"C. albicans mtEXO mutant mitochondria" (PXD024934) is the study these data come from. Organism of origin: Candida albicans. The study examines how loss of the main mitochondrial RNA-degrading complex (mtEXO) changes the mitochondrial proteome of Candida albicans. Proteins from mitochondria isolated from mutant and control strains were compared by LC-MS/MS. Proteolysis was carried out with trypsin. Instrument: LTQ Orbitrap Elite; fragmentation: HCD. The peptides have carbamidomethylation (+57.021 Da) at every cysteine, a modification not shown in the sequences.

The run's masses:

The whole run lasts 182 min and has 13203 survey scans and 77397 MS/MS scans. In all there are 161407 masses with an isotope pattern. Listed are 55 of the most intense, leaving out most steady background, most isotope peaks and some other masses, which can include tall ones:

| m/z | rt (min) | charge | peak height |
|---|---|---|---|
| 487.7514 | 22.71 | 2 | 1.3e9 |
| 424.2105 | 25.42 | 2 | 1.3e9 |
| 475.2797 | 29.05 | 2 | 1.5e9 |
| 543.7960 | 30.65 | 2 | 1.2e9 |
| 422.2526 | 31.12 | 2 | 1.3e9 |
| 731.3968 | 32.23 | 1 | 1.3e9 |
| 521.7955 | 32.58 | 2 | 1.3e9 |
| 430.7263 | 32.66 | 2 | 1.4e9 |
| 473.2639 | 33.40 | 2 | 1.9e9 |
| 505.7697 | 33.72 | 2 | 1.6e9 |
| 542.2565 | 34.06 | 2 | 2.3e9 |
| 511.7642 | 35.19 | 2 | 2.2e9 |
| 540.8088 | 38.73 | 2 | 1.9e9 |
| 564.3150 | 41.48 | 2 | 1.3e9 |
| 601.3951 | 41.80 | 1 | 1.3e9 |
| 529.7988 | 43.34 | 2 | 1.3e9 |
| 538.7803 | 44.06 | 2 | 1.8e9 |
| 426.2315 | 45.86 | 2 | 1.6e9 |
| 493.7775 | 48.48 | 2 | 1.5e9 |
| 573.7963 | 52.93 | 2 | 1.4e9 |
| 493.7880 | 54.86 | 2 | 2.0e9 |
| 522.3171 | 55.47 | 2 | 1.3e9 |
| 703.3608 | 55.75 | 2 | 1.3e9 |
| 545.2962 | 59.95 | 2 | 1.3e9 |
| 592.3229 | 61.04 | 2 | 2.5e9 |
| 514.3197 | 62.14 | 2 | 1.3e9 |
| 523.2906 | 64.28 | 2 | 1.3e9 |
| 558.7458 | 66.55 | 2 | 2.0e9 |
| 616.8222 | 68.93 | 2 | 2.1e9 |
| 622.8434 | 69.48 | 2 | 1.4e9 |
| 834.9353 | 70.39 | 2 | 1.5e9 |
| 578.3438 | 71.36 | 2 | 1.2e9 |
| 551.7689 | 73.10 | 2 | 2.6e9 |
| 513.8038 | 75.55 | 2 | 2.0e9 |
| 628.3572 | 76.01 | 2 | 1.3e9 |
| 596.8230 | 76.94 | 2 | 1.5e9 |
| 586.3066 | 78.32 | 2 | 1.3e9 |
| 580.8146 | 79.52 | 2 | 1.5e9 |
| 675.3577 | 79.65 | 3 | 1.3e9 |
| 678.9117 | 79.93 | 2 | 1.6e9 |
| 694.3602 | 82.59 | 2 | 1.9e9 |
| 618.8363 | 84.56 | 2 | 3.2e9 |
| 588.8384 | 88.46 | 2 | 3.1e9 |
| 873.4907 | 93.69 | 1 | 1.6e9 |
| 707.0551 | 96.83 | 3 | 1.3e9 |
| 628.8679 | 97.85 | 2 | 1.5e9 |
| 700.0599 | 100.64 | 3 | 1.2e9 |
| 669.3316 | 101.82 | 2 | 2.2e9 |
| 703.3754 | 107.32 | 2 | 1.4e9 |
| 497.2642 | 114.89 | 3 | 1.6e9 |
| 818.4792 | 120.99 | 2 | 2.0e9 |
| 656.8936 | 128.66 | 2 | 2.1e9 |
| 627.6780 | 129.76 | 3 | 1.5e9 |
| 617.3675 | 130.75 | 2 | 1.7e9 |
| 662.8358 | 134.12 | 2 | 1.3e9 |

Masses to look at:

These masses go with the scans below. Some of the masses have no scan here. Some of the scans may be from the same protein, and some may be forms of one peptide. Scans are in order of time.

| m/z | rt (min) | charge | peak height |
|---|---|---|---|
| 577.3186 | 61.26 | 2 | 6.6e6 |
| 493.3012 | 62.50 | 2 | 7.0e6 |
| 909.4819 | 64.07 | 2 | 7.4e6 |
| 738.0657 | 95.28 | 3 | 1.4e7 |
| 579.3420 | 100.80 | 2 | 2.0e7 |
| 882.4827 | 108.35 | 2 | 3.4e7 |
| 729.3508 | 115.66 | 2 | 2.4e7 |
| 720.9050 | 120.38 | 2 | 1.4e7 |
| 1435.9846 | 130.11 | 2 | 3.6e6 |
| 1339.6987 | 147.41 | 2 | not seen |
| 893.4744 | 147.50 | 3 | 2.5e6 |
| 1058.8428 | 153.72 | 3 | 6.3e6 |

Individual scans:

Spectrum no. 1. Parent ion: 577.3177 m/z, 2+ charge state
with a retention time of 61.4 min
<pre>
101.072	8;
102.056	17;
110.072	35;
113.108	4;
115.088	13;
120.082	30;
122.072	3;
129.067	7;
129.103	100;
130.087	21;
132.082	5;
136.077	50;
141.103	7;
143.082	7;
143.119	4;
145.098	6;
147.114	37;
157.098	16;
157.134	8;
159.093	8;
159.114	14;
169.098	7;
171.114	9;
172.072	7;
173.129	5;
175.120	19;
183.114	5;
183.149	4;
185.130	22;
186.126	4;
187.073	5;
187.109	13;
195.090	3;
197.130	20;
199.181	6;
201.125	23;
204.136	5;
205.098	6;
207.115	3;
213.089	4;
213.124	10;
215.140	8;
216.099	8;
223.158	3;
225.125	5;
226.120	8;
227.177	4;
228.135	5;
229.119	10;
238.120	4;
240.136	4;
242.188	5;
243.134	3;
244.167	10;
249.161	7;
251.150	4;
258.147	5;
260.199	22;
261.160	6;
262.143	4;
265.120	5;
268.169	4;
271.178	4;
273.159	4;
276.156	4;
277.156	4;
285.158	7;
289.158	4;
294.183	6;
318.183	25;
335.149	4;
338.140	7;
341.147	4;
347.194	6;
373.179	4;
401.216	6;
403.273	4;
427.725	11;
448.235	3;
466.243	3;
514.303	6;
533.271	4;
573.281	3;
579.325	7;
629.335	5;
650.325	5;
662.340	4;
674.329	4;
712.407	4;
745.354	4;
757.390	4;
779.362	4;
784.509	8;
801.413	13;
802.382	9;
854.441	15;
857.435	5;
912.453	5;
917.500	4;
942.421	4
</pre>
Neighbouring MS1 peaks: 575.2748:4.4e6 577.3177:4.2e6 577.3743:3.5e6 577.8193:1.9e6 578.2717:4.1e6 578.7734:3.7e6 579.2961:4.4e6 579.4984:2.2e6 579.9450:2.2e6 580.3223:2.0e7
Hits:
1) SVLPQDIPER (confidence 0.90)
Matched peaks:
101.072  imm Q
102.056  imm E
159.114  a2
169.098  b2-H2O
175.120  y1
187.109  b2
401.216  y3
427.725  y7++
514.303  y4
629.335  y5
757.390  y6
854.441  y7

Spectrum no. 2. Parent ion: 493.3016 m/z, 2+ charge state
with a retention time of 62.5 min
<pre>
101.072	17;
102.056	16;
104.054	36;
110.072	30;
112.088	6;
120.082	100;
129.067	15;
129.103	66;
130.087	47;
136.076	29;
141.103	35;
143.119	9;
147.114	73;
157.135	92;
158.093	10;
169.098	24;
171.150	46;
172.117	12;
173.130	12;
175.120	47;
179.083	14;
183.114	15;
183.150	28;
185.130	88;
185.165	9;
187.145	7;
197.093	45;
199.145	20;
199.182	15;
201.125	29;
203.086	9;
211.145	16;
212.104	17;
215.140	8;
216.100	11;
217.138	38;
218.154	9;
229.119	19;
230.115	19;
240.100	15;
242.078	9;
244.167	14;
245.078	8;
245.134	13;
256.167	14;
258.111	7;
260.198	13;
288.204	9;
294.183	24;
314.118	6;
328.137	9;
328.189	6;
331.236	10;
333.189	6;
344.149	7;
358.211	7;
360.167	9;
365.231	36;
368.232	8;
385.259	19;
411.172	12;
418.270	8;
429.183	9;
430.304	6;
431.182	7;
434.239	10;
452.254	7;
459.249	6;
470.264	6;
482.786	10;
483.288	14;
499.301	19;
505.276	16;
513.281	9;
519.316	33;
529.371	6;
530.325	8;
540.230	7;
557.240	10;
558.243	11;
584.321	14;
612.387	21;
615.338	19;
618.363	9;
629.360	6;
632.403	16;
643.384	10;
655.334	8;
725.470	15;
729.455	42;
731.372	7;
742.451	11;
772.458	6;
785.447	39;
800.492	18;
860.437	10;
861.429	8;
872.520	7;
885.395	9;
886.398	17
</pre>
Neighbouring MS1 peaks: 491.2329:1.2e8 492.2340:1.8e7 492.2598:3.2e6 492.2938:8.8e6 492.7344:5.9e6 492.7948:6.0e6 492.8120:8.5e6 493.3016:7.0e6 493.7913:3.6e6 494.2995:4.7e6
Hits:
1) LDEVVVIAK (confidence 0.90)
Matched peaks:
102.056  imm E
129.103  y1-H2O
130.087  y1-NH3
147.114  y1
201.125  a2
218.154  y2
229.119  b2
331.236  y3
430.304  y4
529.371  y5
872.520  y8
Likely also present: ALAPITGTLK [z=2] - b2 185.130, b3 256.167, y2 260.198, y4 418.270, y5 519.316, y6 632.403, y7 729.455, y8 800.492

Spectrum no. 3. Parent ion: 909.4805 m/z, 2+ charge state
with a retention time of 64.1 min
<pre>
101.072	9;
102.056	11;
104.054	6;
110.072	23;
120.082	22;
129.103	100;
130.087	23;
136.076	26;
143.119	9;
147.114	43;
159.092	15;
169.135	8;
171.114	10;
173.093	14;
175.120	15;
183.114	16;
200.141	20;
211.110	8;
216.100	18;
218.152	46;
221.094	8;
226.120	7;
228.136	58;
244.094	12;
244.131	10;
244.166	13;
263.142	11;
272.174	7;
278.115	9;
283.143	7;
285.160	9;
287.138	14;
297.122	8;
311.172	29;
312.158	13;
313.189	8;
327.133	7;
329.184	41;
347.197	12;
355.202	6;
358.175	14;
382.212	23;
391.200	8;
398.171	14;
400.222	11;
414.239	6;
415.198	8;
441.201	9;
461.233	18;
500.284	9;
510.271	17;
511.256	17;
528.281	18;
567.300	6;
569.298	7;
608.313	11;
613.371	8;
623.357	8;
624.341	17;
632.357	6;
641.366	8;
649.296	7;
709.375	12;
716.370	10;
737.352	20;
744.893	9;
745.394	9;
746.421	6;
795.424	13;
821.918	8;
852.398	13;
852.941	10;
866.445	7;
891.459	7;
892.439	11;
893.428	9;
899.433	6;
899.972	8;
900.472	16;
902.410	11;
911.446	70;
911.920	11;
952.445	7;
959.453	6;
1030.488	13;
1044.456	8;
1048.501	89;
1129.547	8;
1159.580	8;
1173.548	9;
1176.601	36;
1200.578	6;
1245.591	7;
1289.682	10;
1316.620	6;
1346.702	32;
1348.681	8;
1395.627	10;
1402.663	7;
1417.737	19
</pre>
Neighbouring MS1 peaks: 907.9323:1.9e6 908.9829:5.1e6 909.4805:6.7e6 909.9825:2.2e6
Hits:
1) LNTAAGIKPVDEFNEAK picked at isotope +1 (confidence 0.99)
Matched peaks:
102.056  imm E
120.082  imm F
129.103  y1-H2O
130.087  y1-NH3
143.119  internal-GI-CO
147.114  y1
171.114  internal-GI
173.093  internal-TA
200.141  a2
211.110  b2-NH3
216.100  internal-NT
218.152  y2
226.120  internal-TAA-H2O
228.136  b2
244.094  internal-NE
244.131  internal-TAA
287.138  internal-NTA
311.172  b3-H2O
312.158  b3-NH3
313.189  internal-AAGI
329.184  b3
347.197  y3
358.175  internal-NTAA
382.212  b4-H2O
400.222  b4
441.201  internal-PVDE
500.284  a6
510.271  b6-H2O
511.256  b6-NH3
528.281  b6
608.313  y5
613.371  a7
623.357  b7-H2O
624.341  b7-NH3
641.366  b7
709.375  y13++
737.352  y6
744.893  y14++
745.394  y14++ isotope
795.424  y15++
899.972  precursor-H2O++
900.472  precursor-NH3++
1030.488  y9-H2O
1048.501  y9
1159.580  y10-NH3
1176.601  y10
1289.682  y11
1346.702  y12
1417.737  y13

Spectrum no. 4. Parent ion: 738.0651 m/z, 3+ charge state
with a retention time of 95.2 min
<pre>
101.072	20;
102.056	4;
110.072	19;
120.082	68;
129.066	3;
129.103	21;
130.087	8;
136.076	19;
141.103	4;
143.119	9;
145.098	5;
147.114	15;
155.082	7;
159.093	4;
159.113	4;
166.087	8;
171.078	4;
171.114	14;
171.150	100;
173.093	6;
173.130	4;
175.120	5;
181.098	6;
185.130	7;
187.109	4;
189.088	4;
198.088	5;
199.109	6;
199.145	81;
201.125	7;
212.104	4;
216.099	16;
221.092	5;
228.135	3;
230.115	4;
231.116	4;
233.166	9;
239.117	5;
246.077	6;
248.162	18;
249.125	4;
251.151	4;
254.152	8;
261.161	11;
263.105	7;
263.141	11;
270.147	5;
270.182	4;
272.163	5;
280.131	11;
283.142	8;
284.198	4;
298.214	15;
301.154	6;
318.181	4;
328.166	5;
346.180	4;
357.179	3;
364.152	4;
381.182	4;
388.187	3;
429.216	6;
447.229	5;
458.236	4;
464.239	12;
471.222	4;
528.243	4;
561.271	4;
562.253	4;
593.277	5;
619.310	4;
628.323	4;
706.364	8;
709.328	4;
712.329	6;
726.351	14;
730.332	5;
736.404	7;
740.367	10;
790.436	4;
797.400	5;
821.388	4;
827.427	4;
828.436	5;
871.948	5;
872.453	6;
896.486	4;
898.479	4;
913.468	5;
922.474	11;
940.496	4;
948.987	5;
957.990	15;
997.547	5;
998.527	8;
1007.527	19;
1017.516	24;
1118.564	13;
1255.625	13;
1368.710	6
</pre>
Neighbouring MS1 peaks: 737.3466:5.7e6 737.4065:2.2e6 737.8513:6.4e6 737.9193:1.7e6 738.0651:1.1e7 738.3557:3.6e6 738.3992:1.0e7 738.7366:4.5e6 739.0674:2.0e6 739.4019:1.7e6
Hits:
1) VVVATSSSLLHTPVDLESETK (confidence 0.99)
Matched peaks:
102.056  imm E
110.072  imm H
129.103  y1-H2O
130.087  y1-NH3
143.119  internal-VA-CO
145.098  internal-AT-CO
147.114  y1
155.082  internal-AT-H2O
171.078  internal-TS-H2O
171.114  internal-VA
171.150  a2
173.093  internal-AT
173.130  internal-SL-CO
181.098  internal-TP-H2O
189.088  internal-TS
199.109  internal-TP
199.145  b2
201.125  internal-SL
239.117  internal-HT
248.162  y2
251.151  internal-LH
254.152  internal-VAT-H2O
270.182  internal-VVA
272.163  internal-VAT
298.214  b3
464.239  y4
593.277  y5
619.310  y11-H2O++
706.364  y6
821.388  y7
828.436  y15++
871.948  y16++
872.453  y16++ isotope
913.468  y17-H2O++
922.474  y17++
948.987  y18-H2O++
957.990  y18++
998.527  y19-H2O++
1007.527  y19++
1017.516  y9
1118.564  y10
1255.625  y11
1368.710  y12

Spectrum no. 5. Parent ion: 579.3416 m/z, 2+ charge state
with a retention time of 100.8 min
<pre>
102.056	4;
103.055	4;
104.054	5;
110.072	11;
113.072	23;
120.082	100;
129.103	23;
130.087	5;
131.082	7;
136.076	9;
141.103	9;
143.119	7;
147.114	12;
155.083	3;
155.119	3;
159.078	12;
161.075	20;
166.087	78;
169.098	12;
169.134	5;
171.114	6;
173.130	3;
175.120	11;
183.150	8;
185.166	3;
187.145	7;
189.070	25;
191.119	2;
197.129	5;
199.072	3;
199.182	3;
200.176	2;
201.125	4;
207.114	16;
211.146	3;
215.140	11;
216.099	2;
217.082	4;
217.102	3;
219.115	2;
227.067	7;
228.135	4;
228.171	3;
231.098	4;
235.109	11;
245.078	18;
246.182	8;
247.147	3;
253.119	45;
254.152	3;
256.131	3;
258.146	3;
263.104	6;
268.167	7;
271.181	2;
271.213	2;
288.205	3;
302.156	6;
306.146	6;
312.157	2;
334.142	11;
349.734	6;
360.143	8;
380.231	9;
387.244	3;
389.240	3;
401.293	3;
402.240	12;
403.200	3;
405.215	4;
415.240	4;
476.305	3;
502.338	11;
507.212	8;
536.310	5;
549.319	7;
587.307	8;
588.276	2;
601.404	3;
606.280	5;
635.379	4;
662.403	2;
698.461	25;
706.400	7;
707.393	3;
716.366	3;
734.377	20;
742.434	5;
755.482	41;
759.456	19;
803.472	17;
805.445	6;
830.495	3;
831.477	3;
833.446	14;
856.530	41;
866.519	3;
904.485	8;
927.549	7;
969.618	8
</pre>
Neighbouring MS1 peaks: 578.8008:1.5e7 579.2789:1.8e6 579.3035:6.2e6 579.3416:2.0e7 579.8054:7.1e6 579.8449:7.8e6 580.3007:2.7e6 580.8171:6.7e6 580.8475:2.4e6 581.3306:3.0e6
Hits:
1) GMLTGPVTILR (confidence 0.99)
Matched peaks:
104.054  imm M
161.075  a2
175.120  y1
189.070  b2
254.152  internal-GPV
256.131  internal-TGP
271.181  y2-NH3
288.205  y2
302.156  b3
349.734  y6++
401.293  y3
403.200  b4
476.305  y9-H2O++
502.338  y4
601.404  y5
698.461  y6
755.482  y7
856.530  y8
969.618  y9
Likely also present: KVTEEFVASF [z=2] - y1 166.087, b2 228.171, y2 253.119, b5 587.307, b6 734.377, b7 833.446, b8 904.485

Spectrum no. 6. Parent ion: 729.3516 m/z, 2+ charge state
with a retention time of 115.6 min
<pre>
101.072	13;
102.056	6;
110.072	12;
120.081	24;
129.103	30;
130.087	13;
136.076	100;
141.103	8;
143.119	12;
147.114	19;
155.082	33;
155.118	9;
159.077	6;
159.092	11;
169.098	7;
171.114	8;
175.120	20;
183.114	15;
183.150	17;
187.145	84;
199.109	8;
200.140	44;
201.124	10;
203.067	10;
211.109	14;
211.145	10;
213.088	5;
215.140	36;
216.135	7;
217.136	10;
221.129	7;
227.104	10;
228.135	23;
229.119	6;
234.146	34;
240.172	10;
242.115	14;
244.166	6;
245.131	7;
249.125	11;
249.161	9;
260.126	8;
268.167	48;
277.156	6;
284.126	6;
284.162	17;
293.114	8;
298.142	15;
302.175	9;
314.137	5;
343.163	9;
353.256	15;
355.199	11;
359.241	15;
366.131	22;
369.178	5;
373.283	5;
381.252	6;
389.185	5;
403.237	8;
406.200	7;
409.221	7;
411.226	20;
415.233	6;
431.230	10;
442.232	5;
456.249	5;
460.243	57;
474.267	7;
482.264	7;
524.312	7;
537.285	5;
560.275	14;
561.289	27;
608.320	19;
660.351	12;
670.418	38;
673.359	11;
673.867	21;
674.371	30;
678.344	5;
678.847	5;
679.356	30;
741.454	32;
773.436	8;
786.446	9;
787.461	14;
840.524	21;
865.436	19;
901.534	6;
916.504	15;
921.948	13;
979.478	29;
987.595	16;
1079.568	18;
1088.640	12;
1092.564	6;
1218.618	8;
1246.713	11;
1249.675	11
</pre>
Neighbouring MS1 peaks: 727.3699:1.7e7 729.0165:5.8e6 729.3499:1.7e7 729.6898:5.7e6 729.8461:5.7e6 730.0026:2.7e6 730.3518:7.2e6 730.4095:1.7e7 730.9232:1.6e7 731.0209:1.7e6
Hits:
1) SDYLNWAAQSFR (confidence 0.99)
Matched peaks:
101.072  imm Q
120.081  imm F
136.076  imm Y
159.092  imm W
175.120  y1
203.067  b2
366.131  b3
409.221  y3
537.285  y4
608.320  y5
679.356  y6
865.436  y7
979.478  y8
1092.564  y9

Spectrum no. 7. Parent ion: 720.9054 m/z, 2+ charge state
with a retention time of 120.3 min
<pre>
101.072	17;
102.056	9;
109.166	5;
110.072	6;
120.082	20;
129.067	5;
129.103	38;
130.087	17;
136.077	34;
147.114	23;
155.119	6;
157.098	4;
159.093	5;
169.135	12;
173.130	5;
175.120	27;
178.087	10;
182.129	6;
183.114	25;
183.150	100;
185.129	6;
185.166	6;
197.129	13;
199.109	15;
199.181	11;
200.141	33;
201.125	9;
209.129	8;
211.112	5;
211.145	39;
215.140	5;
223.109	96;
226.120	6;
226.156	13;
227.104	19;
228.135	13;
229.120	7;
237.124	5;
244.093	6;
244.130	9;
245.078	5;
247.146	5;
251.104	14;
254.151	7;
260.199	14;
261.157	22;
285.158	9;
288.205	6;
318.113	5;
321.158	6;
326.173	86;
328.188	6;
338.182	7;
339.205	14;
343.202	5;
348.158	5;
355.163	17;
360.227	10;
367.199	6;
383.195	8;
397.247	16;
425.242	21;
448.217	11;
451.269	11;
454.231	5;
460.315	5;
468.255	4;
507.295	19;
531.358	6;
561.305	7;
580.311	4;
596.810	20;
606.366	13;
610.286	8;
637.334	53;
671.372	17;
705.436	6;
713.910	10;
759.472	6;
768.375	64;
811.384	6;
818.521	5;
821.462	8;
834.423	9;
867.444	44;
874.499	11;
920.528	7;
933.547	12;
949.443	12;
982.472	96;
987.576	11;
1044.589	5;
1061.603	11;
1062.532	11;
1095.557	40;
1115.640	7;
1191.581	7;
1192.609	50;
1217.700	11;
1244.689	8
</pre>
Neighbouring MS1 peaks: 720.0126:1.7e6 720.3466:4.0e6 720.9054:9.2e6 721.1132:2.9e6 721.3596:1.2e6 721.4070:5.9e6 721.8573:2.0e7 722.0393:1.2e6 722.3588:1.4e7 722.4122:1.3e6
Hits:
1) VPEQLDEVASILK (confidence 0.99)
Matched peaks:
101.072  imm Q
102.056  imm E
129.103  y1-H2O
130.087  y1-NH3
147.114  y1
169.135  a2
197.129  b2
260.199  y2
326.173  b3
454.231  b4
460.315  y4
531.358  y5
671.372  y12++
759.472  y7
811.384  b7
874.499  y8
987.576  y9
1115.640  y10
1244.689  y11
Likely also present: SYPLDVMGEIYR [z=2] - y1 175.120, b2 251.104, y2 338.182, b3 348.158, y3 451.269, y4 580.311, y5 637.334, y6 768.375, y7 867.444, y8 982.472, y9 1095.557, y10 1192.609

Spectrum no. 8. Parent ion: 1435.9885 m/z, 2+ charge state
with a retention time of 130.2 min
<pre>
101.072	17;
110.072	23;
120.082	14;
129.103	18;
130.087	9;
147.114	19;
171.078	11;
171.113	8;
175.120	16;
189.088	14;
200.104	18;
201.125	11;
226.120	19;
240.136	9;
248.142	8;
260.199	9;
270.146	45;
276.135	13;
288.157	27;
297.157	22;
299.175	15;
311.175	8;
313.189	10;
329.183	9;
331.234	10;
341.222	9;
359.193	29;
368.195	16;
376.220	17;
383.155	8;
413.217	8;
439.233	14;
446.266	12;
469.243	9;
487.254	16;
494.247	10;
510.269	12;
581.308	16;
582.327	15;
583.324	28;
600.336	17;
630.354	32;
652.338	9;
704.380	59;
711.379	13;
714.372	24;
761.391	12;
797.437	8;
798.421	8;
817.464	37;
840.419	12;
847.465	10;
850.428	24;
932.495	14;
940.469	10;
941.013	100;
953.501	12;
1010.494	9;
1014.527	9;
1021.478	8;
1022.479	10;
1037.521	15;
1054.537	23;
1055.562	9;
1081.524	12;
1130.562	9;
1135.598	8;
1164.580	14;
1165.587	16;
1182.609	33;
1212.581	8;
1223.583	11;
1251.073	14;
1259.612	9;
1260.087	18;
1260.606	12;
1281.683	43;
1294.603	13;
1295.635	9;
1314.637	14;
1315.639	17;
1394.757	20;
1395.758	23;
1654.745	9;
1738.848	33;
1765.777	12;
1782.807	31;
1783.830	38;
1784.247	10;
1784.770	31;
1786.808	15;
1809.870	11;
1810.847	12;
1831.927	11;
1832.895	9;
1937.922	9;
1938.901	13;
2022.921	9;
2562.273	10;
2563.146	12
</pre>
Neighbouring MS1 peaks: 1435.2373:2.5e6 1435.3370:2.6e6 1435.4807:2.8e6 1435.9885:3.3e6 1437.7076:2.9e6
Hits: no confident match

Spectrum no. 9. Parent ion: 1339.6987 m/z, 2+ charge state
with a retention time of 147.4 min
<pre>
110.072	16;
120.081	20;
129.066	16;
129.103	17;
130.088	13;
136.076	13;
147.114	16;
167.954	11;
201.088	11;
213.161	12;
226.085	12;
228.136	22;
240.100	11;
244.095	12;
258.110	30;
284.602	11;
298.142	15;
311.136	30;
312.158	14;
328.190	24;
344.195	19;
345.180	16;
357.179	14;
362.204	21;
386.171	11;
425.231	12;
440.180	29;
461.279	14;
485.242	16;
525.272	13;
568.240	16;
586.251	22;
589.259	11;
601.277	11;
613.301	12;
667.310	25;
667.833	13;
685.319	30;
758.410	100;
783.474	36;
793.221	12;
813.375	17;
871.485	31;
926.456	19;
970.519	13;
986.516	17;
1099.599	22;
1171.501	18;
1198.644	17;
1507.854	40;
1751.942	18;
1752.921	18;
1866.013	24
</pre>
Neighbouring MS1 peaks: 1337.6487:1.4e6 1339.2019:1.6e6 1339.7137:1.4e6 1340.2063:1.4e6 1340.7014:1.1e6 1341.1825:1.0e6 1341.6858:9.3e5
Hits:
1) EAGAEQVQIDEPVLVLDLPEAVQSK picked at isotope +1 (confidence 0.70)
2) EAGAEQVQ(deam)IDEPVLVLDLPEAVQSK (confidence 0.20)
The extra dalton could be deamidation or an isotope peak.
Matched peaks, taking the likeliest candidate:
129.066  internal-AG
129.103  y1-H2O
130.088  y1-NH3
147.114  y1
201.088  b2
213.161  internal-VL
228.136  internal-QV
240.100  b3-H2O
258.110  b3
298.142  internal-PEA
311.136  b4-H2O
328.190  internal-VLD
344.195  y3-H2O
345.180  y3-NH3
357.179  internal-EQV
362.204  y3
386.171  internal-GAEQ
440.180  b5-H2O
461.279  y4
525.272  internal-PEAVQ
568.240  b6-H2O
586.251  b6
667.310  b7-H2O
685.319  b7
758.410  y7
813.375  b8
871.485  y8
926.456  b9
986.516  y9
1099.599  y10
1198.644  y11
1507.854  y14
1751.942  y16

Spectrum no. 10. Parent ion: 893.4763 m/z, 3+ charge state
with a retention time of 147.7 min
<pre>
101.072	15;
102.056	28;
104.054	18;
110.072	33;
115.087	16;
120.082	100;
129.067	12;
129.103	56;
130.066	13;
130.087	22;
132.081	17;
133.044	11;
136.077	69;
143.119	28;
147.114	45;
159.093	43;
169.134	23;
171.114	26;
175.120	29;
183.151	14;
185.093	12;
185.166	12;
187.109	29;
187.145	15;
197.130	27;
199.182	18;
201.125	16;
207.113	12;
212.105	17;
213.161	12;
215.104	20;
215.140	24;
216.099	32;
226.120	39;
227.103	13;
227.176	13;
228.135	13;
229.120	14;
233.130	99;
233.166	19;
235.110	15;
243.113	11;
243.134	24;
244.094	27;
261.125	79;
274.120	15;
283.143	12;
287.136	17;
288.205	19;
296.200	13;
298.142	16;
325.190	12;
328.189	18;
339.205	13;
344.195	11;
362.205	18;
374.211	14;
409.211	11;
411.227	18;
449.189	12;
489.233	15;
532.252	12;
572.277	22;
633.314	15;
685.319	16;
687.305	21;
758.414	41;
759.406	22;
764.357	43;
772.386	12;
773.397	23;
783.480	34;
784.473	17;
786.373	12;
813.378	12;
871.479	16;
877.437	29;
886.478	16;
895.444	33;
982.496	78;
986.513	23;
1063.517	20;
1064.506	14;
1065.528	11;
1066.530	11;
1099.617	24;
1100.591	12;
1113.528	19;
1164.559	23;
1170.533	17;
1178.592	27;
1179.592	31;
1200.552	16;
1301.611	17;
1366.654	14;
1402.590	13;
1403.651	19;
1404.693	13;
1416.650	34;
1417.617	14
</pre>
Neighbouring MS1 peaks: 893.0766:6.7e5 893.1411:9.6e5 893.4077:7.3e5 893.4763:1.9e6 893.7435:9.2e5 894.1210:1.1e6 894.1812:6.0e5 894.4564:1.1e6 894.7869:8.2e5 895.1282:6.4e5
Hits:
1) EAGAEQVQIDEPVLVLDLPEAVQSK picked at isotope +1 (confidence 0.85)
2) anything else (confidence 0.15)
Matched peaks:
101.072  imm Q
102.056  a1
129.103  y1-H2O
130.087  y1-NH3
147.114  y1
344.195  y3-H2O
362.205  y3
685.319  b7
758.414  y7
813.378  b8
986.513  y9
1170.533  b11
1366.654  b13

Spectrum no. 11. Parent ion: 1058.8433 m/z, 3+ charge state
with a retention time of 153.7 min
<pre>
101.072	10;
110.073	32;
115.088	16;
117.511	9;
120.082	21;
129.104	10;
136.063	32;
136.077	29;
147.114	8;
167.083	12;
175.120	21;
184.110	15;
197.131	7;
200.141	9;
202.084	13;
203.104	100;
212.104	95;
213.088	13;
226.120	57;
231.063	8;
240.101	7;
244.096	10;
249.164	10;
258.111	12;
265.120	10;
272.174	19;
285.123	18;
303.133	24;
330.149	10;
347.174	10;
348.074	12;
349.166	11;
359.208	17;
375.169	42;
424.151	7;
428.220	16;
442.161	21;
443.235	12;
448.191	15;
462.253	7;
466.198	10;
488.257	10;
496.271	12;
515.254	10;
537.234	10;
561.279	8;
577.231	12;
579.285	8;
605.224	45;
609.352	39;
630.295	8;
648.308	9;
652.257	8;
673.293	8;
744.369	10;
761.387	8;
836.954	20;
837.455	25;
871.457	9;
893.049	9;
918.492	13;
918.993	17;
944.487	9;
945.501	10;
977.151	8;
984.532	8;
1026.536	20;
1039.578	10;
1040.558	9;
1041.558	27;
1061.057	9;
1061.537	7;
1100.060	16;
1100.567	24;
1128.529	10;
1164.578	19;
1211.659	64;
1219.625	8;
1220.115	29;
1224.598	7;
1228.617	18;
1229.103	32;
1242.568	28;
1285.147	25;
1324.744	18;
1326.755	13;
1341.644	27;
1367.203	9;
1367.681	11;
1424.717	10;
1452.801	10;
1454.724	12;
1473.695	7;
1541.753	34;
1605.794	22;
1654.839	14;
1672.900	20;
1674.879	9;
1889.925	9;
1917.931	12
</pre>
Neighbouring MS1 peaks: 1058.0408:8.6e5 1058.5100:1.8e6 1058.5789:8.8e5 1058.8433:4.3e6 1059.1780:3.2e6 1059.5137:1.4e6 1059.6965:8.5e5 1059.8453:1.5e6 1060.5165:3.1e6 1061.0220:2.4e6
Hits:
1) DDPNYIQEFSEYPNHIGLGLFDIHSPR picked at isotope +1 (confidence 0.99)
Matched peaks:
101.072  imm Q
110.073  imm H
120.082  imm F
136.077  imm Y
175.120  y1
231.063  b2
272.174  y2
349.166  internal-PNH
359.208  y3
375.169  internal-PNY
424.151  b4-H2O
442.161  b4
462.253  internal-PNHI
488.257  internal-PNYI
496.271  y4
577.231  a5
605.224  b5
609.352  y5
836.954  y15++
837.455  y15++ isotope
871.457  y7
918.492  y16++
918.993  y16++ isotope
984.532  y8
1026.536  y18++
1041.558  y9
1100.060  y19++
1100.567  y19++ isotope
1164.578  y20++
1211.659  y11
1219.625  y21-H2O++
1220.115  y21-NH3++
1228.617  y21++
1285.147  y22++
1324.744  y12
1672.900  y15

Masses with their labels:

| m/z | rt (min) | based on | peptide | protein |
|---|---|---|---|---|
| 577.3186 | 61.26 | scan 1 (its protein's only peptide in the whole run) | SVLPQDIPER | TECPR1-like DysF domain-containing protein (Q5ANG0) (rests on one peptide) |
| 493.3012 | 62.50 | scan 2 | LDEVVVIAK | MET6 |
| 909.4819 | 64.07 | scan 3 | LNTAAGIKPVDEFNEAK picked at isotope +1 | MET6 |
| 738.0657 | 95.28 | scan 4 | VVVATSSSLLHTPVDLESETK | MET6 |
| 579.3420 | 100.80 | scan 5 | GMLTGPVTILR | MET6 |
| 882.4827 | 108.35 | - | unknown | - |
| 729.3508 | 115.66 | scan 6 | SDYLNWAAQSFR | MET6 |
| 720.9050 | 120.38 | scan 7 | VPEQLDEVASILK | MET6 |
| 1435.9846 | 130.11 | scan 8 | unknown | - |
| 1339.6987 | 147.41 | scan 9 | EAGAEQVQIDEPVLVLDLPEAVQSK picked at isotope +1 (uncertain) | MET6 |
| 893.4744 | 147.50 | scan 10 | EAGAEQVQIDEPVLVLDLPEAVQSK picked at isotope +1 | MET6 |
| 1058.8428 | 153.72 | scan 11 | DDPNYIQEFSEYPNHIGLGLFDIHSPR picked at isotope +1 | MET6 |

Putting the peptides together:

- Scans 2, 3, 4, 5, 6, 7, 9, 10 and 11: 8 peptides of 5-methyltetrahydropteroyltriglutamate--homocysteine methyltransferase (MET6, P82610). These scans cover residues 142-158, 209-233, 280-292, 331-351, 367-375, 565-575, 631-642 and 684-710 of its 767 residues.